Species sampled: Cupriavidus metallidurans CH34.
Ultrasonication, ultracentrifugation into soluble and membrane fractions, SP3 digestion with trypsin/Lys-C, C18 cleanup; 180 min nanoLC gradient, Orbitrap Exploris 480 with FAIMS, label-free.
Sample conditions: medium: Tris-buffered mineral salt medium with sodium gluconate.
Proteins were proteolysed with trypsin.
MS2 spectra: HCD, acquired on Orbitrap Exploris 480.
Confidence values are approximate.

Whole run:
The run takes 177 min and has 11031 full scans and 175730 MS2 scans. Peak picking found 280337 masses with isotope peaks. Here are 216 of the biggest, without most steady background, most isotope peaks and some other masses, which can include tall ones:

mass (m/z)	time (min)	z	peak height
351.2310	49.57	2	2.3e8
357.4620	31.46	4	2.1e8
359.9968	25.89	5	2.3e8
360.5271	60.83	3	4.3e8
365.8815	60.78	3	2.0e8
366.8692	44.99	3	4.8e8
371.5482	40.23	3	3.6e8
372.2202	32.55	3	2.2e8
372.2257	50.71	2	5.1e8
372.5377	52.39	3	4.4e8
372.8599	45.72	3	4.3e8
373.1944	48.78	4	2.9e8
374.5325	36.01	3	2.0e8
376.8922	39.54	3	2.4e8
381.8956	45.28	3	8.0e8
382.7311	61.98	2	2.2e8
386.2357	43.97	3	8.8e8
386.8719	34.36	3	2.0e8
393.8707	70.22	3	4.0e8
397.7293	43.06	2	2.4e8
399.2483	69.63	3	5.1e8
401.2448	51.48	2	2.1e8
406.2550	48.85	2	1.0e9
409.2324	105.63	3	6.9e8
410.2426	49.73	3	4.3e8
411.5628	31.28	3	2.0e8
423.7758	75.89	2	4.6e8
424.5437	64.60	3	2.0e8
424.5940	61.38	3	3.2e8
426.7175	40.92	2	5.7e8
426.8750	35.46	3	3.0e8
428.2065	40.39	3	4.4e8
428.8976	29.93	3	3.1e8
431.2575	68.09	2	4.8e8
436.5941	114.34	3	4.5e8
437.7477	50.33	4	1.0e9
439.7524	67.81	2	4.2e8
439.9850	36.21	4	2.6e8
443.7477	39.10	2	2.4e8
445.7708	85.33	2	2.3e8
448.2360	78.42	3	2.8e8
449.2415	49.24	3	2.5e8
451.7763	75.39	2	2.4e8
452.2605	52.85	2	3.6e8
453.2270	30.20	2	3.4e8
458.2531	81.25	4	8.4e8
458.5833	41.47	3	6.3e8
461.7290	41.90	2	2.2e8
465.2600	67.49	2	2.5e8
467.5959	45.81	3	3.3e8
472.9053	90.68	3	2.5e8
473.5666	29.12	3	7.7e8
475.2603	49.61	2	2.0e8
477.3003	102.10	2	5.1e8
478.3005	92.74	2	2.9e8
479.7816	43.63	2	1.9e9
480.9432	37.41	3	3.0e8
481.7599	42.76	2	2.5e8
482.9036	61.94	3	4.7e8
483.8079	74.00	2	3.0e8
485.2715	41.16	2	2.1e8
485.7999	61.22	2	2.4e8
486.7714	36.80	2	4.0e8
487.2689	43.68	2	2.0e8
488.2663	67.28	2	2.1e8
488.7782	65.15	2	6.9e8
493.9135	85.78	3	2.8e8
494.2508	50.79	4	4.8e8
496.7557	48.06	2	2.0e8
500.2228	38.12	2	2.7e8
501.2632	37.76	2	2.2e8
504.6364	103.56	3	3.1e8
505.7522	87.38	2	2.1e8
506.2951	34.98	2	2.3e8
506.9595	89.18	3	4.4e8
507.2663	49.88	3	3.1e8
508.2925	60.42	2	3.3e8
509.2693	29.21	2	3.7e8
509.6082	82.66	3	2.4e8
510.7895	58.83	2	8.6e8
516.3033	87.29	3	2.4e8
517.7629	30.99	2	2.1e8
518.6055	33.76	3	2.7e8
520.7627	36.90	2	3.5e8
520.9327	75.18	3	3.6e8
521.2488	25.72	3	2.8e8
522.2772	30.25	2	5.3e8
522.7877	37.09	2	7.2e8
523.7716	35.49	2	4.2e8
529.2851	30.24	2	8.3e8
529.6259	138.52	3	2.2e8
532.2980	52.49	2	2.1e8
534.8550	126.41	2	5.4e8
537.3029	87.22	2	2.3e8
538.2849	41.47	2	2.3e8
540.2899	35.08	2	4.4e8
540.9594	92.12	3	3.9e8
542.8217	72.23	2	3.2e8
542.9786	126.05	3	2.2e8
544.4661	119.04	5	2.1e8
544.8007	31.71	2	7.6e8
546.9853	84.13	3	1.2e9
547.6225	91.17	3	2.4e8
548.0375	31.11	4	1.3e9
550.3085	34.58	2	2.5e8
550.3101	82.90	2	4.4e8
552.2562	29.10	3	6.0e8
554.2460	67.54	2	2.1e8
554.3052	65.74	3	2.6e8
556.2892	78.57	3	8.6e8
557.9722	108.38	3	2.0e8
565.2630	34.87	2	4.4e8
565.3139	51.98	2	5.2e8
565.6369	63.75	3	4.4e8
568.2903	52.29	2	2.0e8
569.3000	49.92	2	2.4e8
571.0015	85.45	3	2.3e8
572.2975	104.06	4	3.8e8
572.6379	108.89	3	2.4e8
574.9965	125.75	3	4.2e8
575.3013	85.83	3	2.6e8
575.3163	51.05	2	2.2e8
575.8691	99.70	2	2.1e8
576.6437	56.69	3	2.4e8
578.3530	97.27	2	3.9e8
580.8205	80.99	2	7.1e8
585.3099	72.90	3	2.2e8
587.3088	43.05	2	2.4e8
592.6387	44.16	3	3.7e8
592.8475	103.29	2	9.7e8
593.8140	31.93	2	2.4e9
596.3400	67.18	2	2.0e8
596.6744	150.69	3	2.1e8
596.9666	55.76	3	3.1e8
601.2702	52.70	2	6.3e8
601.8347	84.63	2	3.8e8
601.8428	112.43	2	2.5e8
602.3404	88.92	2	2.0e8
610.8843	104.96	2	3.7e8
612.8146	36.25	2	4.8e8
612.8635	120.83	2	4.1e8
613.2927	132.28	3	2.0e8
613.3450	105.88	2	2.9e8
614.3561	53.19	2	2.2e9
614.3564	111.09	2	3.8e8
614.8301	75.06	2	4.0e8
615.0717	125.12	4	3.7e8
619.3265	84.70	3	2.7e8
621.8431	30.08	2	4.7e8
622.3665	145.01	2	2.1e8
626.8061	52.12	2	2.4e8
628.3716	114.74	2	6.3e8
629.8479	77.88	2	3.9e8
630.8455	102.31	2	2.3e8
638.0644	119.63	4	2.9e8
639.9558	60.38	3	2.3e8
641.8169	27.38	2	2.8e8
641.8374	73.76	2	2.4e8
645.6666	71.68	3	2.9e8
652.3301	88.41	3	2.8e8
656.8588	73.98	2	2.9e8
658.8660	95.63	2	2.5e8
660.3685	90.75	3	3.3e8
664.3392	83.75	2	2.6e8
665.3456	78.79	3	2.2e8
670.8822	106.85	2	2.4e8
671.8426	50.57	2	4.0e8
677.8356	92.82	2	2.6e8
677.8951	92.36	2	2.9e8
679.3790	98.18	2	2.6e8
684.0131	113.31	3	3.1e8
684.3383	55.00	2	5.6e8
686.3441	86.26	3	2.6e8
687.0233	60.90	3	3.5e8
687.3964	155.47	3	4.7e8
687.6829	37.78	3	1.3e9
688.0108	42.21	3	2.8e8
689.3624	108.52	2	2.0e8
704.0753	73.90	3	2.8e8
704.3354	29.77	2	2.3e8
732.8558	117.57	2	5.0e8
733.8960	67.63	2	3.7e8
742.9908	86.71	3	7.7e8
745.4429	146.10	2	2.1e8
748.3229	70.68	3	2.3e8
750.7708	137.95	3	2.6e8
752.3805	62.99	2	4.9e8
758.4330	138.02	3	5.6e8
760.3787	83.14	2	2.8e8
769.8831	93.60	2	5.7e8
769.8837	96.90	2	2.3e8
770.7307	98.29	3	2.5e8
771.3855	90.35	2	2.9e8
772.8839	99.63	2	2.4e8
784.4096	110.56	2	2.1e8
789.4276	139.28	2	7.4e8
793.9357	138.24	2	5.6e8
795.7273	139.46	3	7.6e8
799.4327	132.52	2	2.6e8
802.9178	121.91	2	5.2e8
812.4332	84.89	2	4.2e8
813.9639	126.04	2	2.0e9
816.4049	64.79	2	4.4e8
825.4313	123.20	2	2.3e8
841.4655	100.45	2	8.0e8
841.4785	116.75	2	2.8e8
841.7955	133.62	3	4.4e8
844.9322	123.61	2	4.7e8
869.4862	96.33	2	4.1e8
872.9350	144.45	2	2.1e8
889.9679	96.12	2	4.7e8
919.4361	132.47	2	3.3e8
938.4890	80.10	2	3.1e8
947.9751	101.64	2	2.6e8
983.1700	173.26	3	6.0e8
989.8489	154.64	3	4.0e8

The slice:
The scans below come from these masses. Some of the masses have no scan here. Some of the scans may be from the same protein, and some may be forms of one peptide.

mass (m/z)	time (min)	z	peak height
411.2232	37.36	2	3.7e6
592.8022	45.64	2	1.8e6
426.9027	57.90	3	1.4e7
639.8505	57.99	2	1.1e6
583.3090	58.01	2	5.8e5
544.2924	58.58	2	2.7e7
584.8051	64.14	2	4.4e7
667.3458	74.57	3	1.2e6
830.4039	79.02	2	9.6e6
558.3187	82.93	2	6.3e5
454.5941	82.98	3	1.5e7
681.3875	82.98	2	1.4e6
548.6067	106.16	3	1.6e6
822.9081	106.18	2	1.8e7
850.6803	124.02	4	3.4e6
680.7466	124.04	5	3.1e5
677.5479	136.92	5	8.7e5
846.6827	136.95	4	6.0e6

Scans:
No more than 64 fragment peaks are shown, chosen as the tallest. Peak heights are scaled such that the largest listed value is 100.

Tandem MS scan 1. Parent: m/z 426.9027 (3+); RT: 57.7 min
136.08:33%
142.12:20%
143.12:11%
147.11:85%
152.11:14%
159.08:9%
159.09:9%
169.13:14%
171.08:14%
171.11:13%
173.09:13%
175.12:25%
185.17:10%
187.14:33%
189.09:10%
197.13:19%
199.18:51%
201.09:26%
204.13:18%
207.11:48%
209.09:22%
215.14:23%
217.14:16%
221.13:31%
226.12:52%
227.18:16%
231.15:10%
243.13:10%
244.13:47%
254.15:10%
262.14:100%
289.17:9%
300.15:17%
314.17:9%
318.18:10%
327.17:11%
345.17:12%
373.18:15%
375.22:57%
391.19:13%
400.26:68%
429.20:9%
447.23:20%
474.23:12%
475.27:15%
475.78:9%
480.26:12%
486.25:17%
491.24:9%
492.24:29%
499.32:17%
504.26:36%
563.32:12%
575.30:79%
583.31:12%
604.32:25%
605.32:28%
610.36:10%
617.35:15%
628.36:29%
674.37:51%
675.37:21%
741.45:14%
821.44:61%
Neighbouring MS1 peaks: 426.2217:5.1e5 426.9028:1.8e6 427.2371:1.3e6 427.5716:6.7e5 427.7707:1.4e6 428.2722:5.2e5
Interpretation: LTDKFVAEIDK [very high]
Protein: Ribosome-recycling factor (frr, Q1LNF5)
Peak annotations: 262.14 y2; 147.11 y1; 575.30 y5; 821.44 y7; 375.22 y3; 674.37 y6; 244.13 y2-H2O; 504.26 y4; 187.14 a2; 492.24 internal-TDKF; 605.32 b5; 201.09 internal-AE; 215.14 b2; 197.13 b2-H2O; 486.25 y4-H2O; 300.15 internal-VAE; 475.27 y8++; 391.19 internal-DKF; 171.11 internal-VA; 173.09 internal-AE-CO; 345.17 internal-TDK; 583.31 y10++; 327.17 internal-TDK-H2O; 143.12 internal-VA-CO; 318.18 internal-FVA; 243.13 internal-EI; 429.20 internal-AEID; 314.17 internal-AEI
Probable second peptide in the scan: ILEVPVGK/2 at m/z 427.77, with 204.13 y2; 227.18 b2; 400.26 y4; 499.32 y5; 628.36 y6; 741.45 y7

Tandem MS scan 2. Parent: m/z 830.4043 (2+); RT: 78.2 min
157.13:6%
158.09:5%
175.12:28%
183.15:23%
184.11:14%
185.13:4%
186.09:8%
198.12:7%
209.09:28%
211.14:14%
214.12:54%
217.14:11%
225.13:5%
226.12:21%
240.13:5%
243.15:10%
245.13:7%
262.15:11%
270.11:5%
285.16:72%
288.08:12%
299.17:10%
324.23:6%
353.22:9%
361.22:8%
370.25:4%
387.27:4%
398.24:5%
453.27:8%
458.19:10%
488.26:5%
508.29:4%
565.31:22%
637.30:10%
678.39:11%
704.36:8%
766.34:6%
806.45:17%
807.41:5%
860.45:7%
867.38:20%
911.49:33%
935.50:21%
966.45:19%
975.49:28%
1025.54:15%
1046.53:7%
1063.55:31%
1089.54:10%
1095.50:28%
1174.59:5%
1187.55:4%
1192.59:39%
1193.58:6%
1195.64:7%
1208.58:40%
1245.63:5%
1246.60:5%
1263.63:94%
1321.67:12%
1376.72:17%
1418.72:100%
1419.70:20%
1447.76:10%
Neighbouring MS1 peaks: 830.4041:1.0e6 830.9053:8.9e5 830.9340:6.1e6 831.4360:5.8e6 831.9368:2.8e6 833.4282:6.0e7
Interpretation: DGDLGLNPATM(+15.99)GDVIR [high]
Protein: Ribosome-recycling factor (frr, Q1LNF5)
Peak annotations: 911.49 y9-CH4SO; 975.49 y9; 175.12 y1; 1025.54 y10-CH4SO; 288.08 b3; 1089.54 y10; 458.19 b5; 860.45 y8-H2O; 1195.64 y12-CH4SO; 158.09 y1-NH3; 807.41 y7; 488.26 y9++; 370.25 y3-NH3; 387.27 y3

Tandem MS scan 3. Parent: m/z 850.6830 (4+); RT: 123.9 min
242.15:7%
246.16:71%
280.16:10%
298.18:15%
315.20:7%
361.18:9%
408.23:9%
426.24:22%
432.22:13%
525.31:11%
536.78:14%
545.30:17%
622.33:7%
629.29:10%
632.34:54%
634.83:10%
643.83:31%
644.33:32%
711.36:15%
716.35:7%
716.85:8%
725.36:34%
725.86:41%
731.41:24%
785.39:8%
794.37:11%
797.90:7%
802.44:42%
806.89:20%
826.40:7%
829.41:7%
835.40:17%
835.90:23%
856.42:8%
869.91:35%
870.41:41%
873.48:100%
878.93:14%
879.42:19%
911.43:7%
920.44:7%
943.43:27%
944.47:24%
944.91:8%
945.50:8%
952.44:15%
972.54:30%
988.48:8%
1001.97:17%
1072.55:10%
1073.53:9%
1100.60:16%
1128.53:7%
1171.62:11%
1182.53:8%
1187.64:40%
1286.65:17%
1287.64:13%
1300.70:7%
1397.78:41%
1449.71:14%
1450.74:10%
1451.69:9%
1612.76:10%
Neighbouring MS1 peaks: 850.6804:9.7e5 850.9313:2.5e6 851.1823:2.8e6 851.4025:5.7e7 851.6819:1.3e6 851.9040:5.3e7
Interpretation: AHTGLLDHVQVDYYGSM(+15.99)VPISQVAAVSLADAR [very high]
Protein: Ribosome-recycling factor (frr, Q1LNF5)
Peak annotations: 873.48 y9; 246.16 y2; 632.34 y6; 802.44 y8; 1397.78 y14; 870.41 b16-NH3++; 725.86 b13++ isotope; 1187.64 y12; 869.91 b16-H2O++; 725.36 b13++; 644.33 b12++ isotope; 643.83 b12++; 972.54 y10; 943.43 b17-H2O++; 731.41 y7; 835.90 b15++ isotope; 426.24 internal-PISQ; 806.89 b14++; 879.42 b16++ isotope; 835.40 b15++; 1001.97 b18++; 545.30 y5; 1286.65 b12; 1100.60 y11; 298.18 internal-PIS; 952.44 b17++; 1449.71 b13; 536.78 b10++; 878.93 b16++; 432.22 y4; 525.31 internal-PISQV; 1171.62 b11; 280.16 internal-PIS-H2O; 1072.55 b10; 634.83 b12-H2O++; 1612.76 b14; 361.18 y3; 716.85 b13-NH3++; 826.40 b15-H2O++; 242.15 internal-VAA; 716.35 b13-H2O++; 797.90 b14-H2O++

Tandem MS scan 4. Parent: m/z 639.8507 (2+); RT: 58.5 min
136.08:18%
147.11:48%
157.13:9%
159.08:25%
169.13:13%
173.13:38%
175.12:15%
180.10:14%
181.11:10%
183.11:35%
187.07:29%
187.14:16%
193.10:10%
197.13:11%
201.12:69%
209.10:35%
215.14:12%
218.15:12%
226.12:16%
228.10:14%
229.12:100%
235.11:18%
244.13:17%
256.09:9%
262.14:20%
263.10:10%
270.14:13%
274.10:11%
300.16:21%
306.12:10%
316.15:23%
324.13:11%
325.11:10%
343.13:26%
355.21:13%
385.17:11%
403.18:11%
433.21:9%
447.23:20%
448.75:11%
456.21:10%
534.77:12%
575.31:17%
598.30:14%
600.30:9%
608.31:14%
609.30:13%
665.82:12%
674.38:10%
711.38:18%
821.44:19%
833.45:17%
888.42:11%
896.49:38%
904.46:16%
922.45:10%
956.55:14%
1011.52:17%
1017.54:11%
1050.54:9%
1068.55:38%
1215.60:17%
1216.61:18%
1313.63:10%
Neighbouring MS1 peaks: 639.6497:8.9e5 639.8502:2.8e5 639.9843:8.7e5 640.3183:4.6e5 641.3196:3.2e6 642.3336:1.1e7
The same neutral mass as scan 1, in a different charge state. Recurring here: scan 1's b2, y1, y2, y5, y6 and y7.
Interpretation: LTDKFVAEIDK [very high]
Protein: Ribosome-recycling factor (frr, Q1LNF5)
Peak annotations: 147.11 y1; 262.14 y2; 821.44 y7; 575.31 y5; 244.13 y2-H2O; 187.14 a2; 215.14 b2; 197.13 b2-H2O; 674.38 y6

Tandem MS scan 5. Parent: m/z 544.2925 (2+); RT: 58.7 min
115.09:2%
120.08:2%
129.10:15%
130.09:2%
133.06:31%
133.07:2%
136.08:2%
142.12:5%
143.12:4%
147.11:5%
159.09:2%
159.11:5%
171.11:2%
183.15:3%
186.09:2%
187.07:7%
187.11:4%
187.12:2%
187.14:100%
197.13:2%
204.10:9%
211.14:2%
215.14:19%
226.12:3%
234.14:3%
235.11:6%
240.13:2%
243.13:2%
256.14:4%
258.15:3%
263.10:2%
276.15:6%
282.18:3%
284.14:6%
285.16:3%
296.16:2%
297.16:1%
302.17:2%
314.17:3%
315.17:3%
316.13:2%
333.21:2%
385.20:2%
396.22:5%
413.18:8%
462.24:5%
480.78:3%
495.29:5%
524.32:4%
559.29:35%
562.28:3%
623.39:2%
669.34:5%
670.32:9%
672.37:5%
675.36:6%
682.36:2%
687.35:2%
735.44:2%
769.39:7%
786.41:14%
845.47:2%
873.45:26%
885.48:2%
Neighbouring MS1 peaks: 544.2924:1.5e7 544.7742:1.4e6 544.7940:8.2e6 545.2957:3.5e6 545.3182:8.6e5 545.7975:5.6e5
Interpretation: TISVQPWEK [very high]
Protein: Ribosome-recycling factor (frr, Q1LNF5)
Peak annotations: 187.14 a2; 559.29 y4; 873.45 y7; 215.14 b2; 129.10 y1-H2O; 786.41 y6; 670.32 y5-NH3; 413.18 internal-PWE; 769.39 y6-NH3; 276.15 y2; 284.14 internal-PW; 462.24 y3; 669.34 y5-H2O; 147.11 y1; 159.11 internal-SV-CO; 256.14 internal-PW-CO; 187.11 internal-SV; 258.15 y2-H2O; 315.17 internal-SVQ; 226.12 internal-QP; 302.17 b3; 130.09 y1-NH3; 159.09 Imm-W; 687.35 y5; 316.13 internal-WE; 197.13 b2-H2O; 385.20 y6-NH3++; 297.16 internal-SVQ-H2O
Probable second peptide in the scan: EIAVLGGDVSK/2 at m/z 544.30, with 234.14 y2; 243.13 b2; 314.17 b3; 333.21 y3; 562.28 y6; 675.36 y7; 845.47 y9

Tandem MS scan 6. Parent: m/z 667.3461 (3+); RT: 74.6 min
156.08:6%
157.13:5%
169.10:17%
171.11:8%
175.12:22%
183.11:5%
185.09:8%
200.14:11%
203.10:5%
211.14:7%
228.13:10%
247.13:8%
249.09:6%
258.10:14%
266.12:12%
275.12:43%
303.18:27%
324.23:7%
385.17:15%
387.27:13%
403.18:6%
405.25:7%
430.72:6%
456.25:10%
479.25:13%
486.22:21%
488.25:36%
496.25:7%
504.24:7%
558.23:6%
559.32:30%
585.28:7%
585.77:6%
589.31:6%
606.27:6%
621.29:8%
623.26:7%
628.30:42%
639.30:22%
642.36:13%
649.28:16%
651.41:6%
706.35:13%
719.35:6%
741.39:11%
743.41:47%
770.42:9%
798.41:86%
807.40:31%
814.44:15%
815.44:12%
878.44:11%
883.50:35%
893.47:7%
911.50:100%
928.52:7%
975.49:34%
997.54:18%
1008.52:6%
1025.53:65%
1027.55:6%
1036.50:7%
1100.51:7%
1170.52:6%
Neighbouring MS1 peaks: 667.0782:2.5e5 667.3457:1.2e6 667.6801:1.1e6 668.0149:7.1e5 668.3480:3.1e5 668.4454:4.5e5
Against scan 2, the neutral mass is about 340.22 Da heavier. The peaks in common include scan 2's y1, y3, y7, y9 and y9++. Shifted by that mass: scan 2's b3 to 628.30 (b6 here), b5 to 798.41 (b8 here).
Interpretation: AIRDGDLGLNPATM(+15.99)GDVIR [very high]
Protein: Ribosome-recycling factor (frr, Q1LNF5)
Peak annotations: 911.50 b9; 798.41 b8; 1025.53 b10; 743.41 y7-CH4SO; 628.30 b6; 488.25 y9++; 883.50 a9; 975.49 y9; 807.40 y7; 559.32 y5; 175.12 y1; 997.54 a10; 169.10 internal-PA; 814.44 y8-CH4SO; 479.25 y9-H2O++; 706.35 y6; 642.36 y6-CH4SO; 387.27 y3; 741.39 b7; 200.14 internal-LN-CO; 878.44 y8; 228.13 internal-LN; 456.25 y9-CH4SO++; 171.11 internal-LG; 496.25 b5-NH3; 430.72 y8-H2O++; 249.09 internal-TM(+15.99); 157.13 a2

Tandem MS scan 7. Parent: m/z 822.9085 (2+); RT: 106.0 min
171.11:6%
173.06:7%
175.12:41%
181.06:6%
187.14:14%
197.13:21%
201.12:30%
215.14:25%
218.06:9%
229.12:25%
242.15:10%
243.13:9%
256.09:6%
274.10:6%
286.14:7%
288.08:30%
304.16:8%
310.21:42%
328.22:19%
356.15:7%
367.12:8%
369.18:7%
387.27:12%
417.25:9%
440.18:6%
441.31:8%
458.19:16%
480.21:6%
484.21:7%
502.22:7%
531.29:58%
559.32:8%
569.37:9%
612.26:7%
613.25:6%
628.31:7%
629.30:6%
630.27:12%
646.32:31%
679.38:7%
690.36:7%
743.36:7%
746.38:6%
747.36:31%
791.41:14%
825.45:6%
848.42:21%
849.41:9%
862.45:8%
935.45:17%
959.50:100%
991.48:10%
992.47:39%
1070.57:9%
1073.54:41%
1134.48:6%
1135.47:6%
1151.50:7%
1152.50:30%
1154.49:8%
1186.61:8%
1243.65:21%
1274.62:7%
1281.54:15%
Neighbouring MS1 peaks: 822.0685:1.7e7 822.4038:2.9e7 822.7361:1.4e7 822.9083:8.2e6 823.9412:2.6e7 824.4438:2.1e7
Interpretation: DGDLGLNPATMGDVIR isolated at M+1 [very high]
Protein: Ribosome-recycling factor (frr, Q1LNF5)
Peak annotations: 959.50 y9; 175.12 y1; 1073.54 y10; 288.08 b3; 1243.65 y12; 458.19 b5; 791.41 y7; 387.27 y3; 559.32 y5; 862.45 y8; 690.36 y6; 286.14 internal-GDL; 173.06 b2; 440.18 b5-H2O

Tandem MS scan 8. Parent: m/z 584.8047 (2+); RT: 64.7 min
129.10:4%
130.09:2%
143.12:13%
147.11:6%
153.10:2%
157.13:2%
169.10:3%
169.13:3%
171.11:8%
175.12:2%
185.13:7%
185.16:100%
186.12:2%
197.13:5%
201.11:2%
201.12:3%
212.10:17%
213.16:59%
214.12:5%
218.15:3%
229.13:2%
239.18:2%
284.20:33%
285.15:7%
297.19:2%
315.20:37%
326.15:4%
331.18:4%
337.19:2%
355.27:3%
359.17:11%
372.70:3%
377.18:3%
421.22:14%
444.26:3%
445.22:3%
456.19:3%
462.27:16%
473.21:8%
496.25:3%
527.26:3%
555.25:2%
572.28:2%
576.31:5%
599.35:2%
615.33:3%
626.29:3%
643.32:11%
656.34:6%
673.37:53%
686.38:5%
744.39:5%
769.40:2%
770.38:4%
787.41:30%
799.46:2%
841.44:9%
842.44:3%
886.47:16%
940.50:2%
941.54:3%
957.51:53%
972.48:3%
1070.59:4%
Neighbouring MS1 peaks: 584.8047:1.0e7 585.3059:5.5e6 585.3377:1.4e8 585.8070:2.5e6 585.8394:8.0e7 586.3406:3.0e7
Interpretation: VPMPPLTEER [high]
Protein: Ribosome-recycling factor (frr, Q1LNF5)
Peak annotations: 421.22 y7++; 841.44 y7; 744.39 y6; 197.13 b2; 169.13 a2; 372.70 y6++; 972.48 y8; 175.12 y1

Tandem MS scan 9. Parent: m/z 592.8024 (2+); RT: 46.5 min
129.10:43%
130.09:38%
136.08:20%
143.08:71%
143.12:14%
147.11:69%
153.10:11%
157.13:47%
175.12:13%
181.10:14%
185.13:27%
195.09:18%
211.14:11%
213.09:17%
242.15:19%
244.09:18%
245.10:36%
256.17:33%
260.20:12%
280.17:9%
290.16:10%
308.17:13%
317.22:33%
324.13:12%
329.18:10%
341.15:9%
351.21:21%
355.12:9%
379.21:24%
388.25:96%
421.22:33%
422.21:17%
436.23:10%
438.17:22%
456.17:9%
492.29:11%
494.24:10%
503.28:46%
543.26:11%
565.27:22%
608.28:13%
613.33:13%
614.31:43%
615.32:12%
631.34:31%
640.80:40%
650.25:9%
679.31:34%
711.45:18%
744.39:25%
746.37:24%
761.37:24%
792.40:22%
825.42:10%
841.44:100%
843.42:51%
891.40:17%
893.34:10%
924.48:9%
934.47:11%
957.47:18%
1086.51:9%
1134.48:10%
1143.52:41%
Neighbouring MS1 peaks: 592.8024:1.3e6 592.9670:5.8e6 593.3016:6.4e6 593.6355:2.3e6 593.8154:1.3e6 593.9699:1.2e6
Compared with scan 8, this peptide measures about 16.00 Da heavier. The peaks in common include scan 8's y1, y6, y7 and y7++.
Interpretation: VPM(+15.99)PPLTEER [high]
Protein: Ribosome-recycling factor (frr, Q1LNF5)
Peak annotations: 841.44 y7; 421.22 y7++; 744.39 y6; 175.12 y1; 543.26 y9++; 924.48 y8-CH4SO

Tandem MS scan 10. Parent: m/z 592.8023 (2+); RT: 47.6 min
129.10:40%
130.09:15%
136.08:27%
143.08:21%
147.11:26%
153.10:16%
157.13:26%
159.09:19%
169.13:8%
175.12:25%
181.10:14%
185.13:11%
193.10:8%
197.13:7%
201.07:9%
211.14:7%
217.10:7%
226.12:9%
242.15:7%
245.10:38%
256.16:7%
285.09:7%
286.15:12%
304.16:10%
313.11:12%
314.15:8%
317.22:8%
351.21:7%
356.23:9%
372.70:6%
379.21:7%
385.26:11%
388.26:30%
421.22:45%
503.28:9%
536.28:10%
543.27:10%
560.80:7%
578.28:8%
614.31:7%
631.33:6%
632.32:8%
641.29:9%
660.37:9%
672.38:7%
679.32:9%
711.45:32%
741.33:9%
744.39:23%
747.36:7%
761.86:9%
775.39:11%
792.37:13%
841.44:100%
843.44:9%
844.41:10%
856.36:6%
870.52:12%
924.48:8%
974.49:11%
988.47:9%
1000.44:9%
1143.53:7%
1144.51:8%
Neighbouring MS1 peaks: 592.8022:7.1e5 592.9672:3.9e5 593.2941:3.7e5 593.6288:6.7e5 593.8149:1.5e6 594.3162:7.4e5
Same precursor as scan 9. The peaks in common include scan 9's y1, y6, y7, y7++ and y9++.
Interpretation: VPM(+15.99)PPLTEER [very high]
Protein: Ribosome-recycling factor (frr, Q1LNF5)
Peak annotations: 841.44 y7; 421.22 y7++; 175.12 y1; 744.39 y6; 286.15 y2-H2O; 304.16 y2; 543.27 y9++; 988.47 y8; 924.48 y8-CH4SO; 169.13 a2; 197.13 b2; 560.80 parent-CH4SO++; 372.70 y6++

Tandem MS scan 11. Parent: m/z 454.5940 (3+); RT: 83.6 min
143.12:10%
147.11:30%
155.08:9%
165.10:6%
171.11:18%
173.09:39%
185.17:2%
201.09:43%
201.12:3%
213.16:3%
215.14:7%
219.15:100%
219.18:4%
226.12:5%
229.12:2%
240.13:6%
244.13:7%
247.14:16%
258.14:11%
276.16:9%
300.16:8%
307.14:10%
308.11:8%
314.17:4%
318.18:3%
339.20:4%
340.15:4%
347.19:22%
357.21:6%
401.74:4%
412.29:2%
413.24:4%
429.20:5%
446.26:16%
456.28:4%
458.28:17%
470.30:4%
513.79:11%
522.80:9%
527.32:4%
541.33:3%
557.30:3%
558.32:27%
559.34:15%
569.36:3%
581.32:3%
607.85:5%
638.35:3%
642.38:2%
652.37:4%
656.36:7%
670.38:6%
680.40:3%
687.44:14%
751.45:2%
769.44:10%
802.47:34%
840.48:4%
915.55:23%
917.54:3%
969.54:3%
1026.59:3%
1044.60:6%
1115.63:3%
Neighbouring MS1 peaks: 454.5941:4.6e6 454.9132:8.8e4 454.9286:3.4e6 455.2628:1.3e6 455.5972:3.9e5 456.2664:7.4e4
Interpretation: FVAEIDKLVAEK [very high]
Protein: Ribosome-recycling factor (frr, Q1LNF5)
Peak annotations: 219.15 a2; 201.09 internal-AE; 173.09 internal-AE-CO; 802.47 y7; 147.11 y1; 558.32 y10++; 915.55 y8; 347.19 y3; 171.11 internal-VA; 458.28 y8++; 247.14 b2; 446.26 y4; 559.34 y5; 687.44 y6; 513.79 y9-H2O++; 258.14 y2-H2O; 143.12 internal-VA-CO; 522.80 y9++; 276.16 y2; 300.16 internal-VAE; 244.13 internal-DK; 1044.60 y9; 357.21 internal-IDK; 607.85 y11++; 429.20 internal-AEID; 470.30 internal-IDKL; 456.28 internal-DKLV; 413.24 internal-VAEI; 314.17 internal-AEI; 401.74 y7++; 318.18 b3; 213.16 internal-LV; 1115.63 y10; 201.12 internal-ID-CO; 1026.59 y9-H2O; 229.12 internal-ID; 185.17 internal-LV-CO; 412.29 internal-KLVA

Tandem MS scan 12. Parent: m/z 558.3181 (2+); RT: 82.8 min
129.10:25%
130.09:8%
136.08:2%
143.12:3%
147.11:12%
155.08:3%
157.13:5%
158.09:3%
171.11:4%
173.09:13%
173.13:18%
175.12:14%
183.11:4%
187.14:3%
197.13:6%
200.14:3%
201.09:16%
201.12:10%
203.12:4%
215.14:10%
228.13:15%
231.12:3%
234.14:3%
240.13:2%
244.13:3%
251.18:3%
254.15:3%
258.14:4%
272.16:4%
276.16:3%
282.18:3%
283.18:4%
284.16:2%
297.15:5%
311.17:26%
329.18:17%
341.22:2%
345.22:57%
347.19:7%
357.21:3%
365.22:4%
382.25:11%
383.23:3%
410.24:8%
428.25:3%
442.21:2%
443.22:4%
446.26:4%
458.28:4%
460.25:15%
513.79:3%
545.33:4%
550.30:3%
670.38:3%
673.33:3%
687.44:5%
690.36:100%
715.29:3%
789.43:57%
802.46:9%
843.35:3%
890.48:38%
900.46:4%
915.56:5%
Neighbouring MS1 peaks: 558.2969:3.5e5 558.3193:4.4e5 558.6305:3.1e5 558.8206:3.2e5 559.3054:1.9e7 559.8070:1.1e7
Against scan 11, the neutral mass is about 246.14 Da lighter. Shared peaks include scan 11's y1, y2, y3, y4, y6, y7, y8 and y8++.
Interpretation: AEIDKLVAEK [very high]
Protein: Ribosome-recycling factor (frr, Q1LNF5)
Peak annotations: 129.10 y1-H2O; 329.18 y3-H2O; 201.09 b2; 173.09 a2; 147.11 y1; 802.46 y7; 130.09 y1-NH3; 347.19 y3; 915.56 y8; 687.44 y6; 258.14 y2-H2O; 458.28 y8++; 446.26 y4; 670.38 b6; 513.79 y9-H2O++; 428.25 y4-H2O; 276.16 y2

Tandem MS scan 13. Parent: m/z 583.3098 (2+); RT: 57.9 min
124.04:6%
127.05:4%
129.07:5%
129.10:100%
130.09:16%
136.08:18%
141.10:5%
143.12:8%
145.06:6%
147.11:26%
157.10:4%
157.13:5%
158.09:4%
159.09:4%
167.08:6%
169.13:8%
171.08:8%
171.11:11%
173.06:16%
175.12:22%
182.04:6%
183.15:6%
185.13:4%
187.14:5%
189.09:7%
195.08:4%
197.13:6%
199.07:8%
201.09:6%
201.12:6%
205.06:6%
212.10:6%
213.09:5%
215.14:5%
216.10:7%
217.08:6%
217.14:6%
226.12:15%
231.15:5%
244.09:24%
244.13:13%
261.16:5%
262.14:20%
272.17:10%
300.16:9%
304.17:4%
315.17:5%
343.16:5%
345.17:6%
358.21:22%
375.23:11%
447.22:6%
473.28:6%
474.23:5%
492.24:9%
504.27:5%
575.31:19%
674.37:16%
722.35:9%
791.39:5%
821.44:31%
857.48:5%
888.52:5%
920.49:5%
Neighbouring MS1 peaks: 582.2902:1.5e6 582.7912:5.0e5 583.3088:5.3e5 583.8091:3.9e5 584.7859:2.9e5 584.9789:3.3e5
Against scan 1, this peptide measures about 113.08 Da lighter. Recurring here: scan 1's y1, y2, y3, y4, y5, y6 and y7. Moved by the same mass: that scan's b5 to 492.24 (b4 here).
Interpretation: TDKFVAEIDK [very high]
Protein: Ribosome-recycling factor (frr, Q1LNF5)
Peak annotations: 129.10 y1-H2O; 821.44 y7; 147.11 y1; 262.14 y2; 575.31 y5; 130.09 y1-NH3; 674.37 y6; 244.13 y2-H2O; 375.23 y3; 492.24 b4; 300.16 internal-VAE; 199.07 b2-H2O; 189.09 a2; 447.22 internal-FVAE; 345.17 b3; 217.08 b2; 504.27 y4; 474.23 b4-H2O; 791.39 b7

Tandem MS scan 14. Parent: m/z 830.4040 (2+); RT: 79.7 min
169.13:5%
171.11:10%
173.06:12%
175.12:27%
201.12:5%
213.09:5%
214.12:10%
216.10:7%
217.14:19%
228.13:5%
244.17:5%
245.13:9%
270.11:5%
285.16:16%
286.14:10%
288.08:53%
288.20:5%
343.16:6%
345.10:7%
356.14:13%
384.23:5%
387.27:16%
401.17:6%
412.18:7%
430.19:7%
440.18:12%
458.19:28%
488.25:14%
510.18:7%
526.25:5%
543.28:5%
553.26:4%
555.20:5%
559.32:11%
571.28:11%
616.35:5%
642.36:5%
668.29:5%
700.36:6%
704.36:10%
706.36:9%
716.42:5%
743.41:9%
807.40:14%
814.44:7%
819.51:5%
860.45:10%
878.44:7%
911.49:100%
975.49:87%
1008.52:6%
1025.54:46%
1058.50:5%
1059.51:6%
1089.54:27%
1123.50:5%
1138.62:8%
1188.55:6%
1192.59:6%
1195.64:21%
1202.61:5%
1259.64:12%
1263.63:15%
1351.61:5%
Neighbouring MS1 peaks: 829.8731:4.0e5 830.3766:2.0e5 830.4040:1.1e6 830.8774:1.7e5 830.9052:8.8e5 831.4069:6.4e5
The same precursor as scan 2, but 2 min later. The peaks in common include that scan's b3, b5, y1, y3, y7, y9, y9++ and y10.
Interpretation: DGDLGLNPATM(+15.99)GDVIR [very high]
Protein: Ribosome-recycling factor (frr, Q1LNF5)
Peak annotations: 911.49 y9-CH4SO; 975.49 y9; 288.08 b3; 1025.54 y10-CH4SO; 458.19 b5; 1089.54 y10; 175.12 y1; 1195.64 y12-CH4SO; 387.27 y3; 285.16 internal-GLN; 488.25 y9++; 807.40 y7; 1259.64 y12; 173.06 b2; 440.18 b5-H2O; 559.32 y5; 571.28 b6; 171.11 internal-LG; 286.14 internal-GDL; 743.41 y7-CH4SO; 706.36 y6; 1138.62 y11-CH4SO; 814.44 y8-CH4SO; 430.19 a5; 878.44 y8; 343.16 internal-GDLG; 401.17 b4; 288.20 y2; 642.36 y6-CH4SO; 1202.61 y11; 543.28 a6; 228.13 internal-LN; 668.29 b7-NH3; 553.26 b6-H2O

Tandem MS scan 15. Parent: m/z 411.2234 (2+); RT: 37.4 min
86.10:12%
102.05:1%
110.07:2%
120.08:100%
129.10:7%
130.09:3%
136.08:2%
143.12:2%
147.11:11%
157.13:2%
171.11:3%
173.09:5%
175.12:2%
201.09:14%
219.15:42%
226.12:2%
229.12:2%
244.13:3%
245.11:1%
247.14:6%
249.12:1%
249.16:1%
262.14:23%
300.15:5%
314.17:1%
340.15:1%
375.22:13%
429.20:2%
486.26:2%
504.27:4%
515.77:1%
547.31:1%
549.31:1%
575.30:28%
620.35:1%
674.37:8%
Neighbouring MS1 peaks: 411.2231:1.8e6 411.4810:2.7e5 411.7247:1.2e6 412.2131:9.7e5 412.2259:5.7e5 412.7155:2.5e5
Compared with scan 13, this peptide measures about 344.17 Da lighter. Recurring here: scan 13's y1, y2, y3, y4, y5 and y6.
Interpretation: FVAEIDK [very high]
Protein: Ribosome-recycling factor (frr, Q1LNF5)
Peak annotations: 120.08 Imm-F; 219.15 a2; 575.30 y5; 262.14 y2; 201.09 internal-AE; 375.22 y3; 86.10 Imm-L/I; 147.11 y1; 674.37 y6; 129.10 y1-H2O; 247.14 b2; 300.15 internal-VAE; 173.09 internal-AE-CO; 504.27 y4; 130.09 y1-NH3; 171.11 internal-VA; 244.13 y2-H2O; 486.26 y4-H2O; 429.20 internal-AEID; 143.12 internal-VA-CO; 229.12 internal-ID; 314.17 internal-AEI; 102.05 Imm-E; 245.11 y2-NH3

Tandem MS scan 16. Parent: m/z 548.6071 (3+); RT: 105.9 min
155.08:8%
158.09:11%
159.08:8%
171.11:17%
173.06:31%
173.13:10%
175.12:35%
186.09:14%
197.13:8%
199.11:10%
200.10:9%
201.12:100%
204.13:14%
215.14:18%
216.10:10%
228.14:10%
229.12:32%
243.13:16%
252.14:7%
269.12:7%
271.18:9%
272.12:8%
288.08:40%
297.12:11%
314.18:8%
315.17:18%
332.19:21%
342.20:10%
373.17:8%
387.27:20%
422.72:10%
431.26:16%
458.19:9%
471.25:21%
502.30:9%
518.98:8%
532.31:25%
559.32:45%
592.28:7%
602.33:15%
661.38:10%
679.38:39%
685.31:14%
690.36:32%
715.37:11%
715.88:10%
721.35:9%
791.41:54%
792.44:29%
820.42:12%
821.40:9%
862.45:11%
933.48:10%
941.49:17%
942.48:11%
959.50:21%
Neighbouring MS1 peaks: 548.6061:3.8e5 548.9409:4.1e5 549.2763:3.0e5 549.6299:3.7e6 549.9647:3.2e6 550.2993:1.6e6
Against scan 14, the neutral mass is about 15.99 Da lighter. The peaks in common include that scan's b2, b3, b5, y1, y3 and y5. Moved by the same mass: that scan's y6 to 690.36, y7 to 791.41, y8 to 862.45, y9 to 959.50.
Interpretation: DGDLGLNPATMGDVIR [very high]
Protein: Ribosome-recycling factor (frr, Q1LNF5)
Peak annotations: 201.12 internal-DL-CO; 791.41 y7; 559.32 y5; 288.08 b3; 175.12 y1; 229.12 internal-DL; 690.36 y6; 173.06 b2; 959.50 y9; 471.25 y9-H2O++; 387.27 y3; 171.11 internal-LG; 941.49 y9-H2O; 685.31 b7; 862.45 y8; 942.48 y9-NH3; 158.09 y1-NH3; 228.14 internal-LN; 422.72 y8-H2O++; 458.19 b5; 271.18 y2-NH3; 502.30 y4; 272.12 internal-GDV

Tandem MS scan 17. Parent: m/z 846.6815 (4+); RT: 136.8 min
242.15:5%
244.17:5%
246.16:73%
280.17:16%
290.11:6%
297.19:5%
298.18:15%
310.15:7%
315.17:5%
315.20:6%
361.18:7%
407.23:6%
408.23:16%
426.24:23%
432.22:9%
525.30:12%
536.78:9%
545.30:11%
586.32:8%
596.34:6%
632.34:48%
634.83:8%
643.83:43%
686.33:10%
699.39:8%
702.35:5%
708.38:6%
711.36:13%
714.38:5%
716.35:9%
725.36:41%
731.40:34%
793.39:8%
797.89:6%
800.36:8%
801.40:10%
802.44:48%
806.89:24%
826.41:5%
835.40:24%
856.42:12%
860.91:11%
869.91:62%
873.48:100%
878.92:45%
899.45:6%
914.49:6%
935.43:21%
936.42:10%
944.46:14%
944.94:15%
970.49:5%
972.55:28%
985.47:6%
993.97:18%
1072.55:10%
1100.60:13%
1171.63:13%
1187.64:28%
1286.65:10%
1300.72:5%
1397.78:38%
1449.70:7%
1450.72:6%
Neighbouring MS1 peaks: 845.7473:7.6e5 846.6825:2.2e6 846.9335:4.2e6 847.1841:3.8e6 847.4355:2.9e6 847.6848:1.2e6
Against scan 3, the neutral mass is about 16.01 Da lighter. Shared peaks include scan 3's y6, y7, y8, y9, y10, y11, y12 and y14. Moved by the same mass, divided by the ion's charge: scan 3's b18++ to 993.97.
Interpretation: AHTGLLDHVQVDYYGSMVPISQVAAVSLADAR [very high]
Protein: Ribosome-recycling factor (frr, Q1LNF5)
Peak annotations: 873.48 y9; 246.16 y2; 869.91 b16-H2O++; 802.44 y8; 632.34 y6; 878.92 b16++; 643.83 b12++; 725.36 b13++; 1397.78 y14; 731.40 y7; 1187.64 y12; 972.55 y10; 835.40 b15++; 806.89 b14++; 426.24 internal-PISQ; 935.43 b17-H2O++; 993.97 b18++; 280.17 internal-PIS-H2O; 298.18 internal-PIS; 1171.63 b11; 1100.60 y11; 525.30 internal-PISQV; 545.30 y5; 1286.65 b12; 1072.55 b10; 536.78 b10++; 432.22 y4; 716.35 b13-H2O++; 699.39 y14++; 586.32 b11++; 361.18 y3; 1449.70 b13; 310.15 b3; 708.38 b7; 985.47 b18-NH3++; 596.34 internal-PISQVA; 797.89 b14-H2O++; 1300.72 y13; 242.15 internal-VAA; 714.38 y7-NH3; 315.17 internal-SQV

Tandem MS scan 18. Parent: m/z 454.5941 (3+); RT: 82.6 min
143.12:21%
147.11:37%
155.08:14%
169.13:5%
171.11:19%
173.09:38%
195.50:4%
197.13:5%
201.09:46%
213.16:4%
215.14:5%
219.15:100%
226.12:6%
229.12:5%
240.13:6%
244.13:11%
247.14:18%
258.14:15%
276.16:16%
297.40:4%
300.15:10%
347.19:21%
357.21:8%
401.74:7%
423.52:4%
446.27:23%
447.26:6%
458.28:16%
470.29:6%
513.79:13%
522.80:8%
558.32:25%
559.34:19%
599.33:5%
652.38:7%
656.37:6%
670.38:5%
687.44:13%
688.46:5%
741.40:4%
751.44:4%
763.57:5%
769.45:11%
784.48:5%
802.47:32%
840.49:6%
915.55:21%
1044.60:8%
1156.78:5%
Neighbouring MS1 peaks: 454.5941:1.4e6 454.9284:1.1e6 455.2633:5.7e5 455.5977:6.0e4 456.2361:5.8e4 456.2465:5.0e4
Same precursor as scan 11. Shared peaks include scan 11's y6, y7, y7++, y8, y8++, y9, y9++ and y10++.
Interpretation: FVAEIDKLVAEK [very high]
Protein: Ribosome-recycling factor (frr, Q1LNF5)
Peak annotations: 219.15 a2; 201.09 internal-AE; 173.09 internal-AE-CO; 147.11 y1; 802.47 y7; 558.32 y10++; 446.27 y4; 915.55 y8; 143.12 internal-VA-CO; 347.19 y3; 559.34 y5; 171.11 internal-VA; 247.14 b2; 276.16 y2; 458.28 y8++; 258.14 y2-H2O; 687.44 y6; 513.79 y9-H2O++; 244.13 internal-DK; 300.15 internal-VAE; 357.21 internal-IDK; 522.80 y9++; 1044.60 y9; 401.74 y7++; 470.29 internal-IDKL; 599.33 b11-H2O++; 229.12 internal-ID; 213.16 internal-LV

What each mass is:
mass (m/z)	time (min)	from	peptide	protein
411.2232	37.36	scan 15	FVAEIDK	frr
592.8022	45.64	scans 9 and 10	VPM(+15.99)PPLTEER	frr
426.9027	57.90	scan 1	LTDKFVAEIDK	frr
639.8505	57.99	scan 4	LTDKFVAEIDK	frr
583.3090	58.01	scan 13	TDKFVAEIDK	frr
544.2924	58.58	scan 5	TISVQPWEK	frr
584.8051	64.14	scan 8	VPMPPLTEER	frr
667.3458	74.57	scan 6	AIRDGDLGLNPATM(+15.99)GDVIR	frr
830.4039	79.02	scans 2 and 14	DGDLGLNPATM(+15.99)GDVIR	frr
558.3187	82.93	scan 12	AEIDKLVAEK	frr
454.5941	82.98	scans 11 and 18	FVAEIDKLVAEK	frr
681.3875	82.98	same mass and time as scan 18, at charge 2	FVAEIDKLVAEK	frr
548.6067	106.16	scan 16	DGDLGLNPATMGDVIR	frr
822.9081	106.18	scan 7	DGDLGLNPATMGDVIR isolated at M+1	frr
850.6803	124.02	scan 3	AHTGLLDHVQVDYYGSM(+15.99)VPISQVAAVSLADAR	frr
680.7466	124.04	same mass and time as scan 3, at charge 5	AHTGLLDHVQVDYYGSM(+15.99)VPISQVAAVSLADAR	frr
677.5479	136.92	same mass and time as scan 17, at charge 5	AHTGLLDHVQVDYYGSMVPISQVAAVSLADAR	frr
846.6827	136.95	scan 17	AHTGLLDHVQVDYYGSMVPISQVAAVSLADAR	frr

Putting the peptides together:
- Scans 1, 2, 3, 4, 5, 6, 7, 8, 9, 10, 11, 12, 13, 14, 15, 16, 17 and 18: 10 peptides of Ribosome-recycling factor (frr, Q1LNF5). These scans cover residues 33-73, 82-110 and 164-179 of its 186 residues.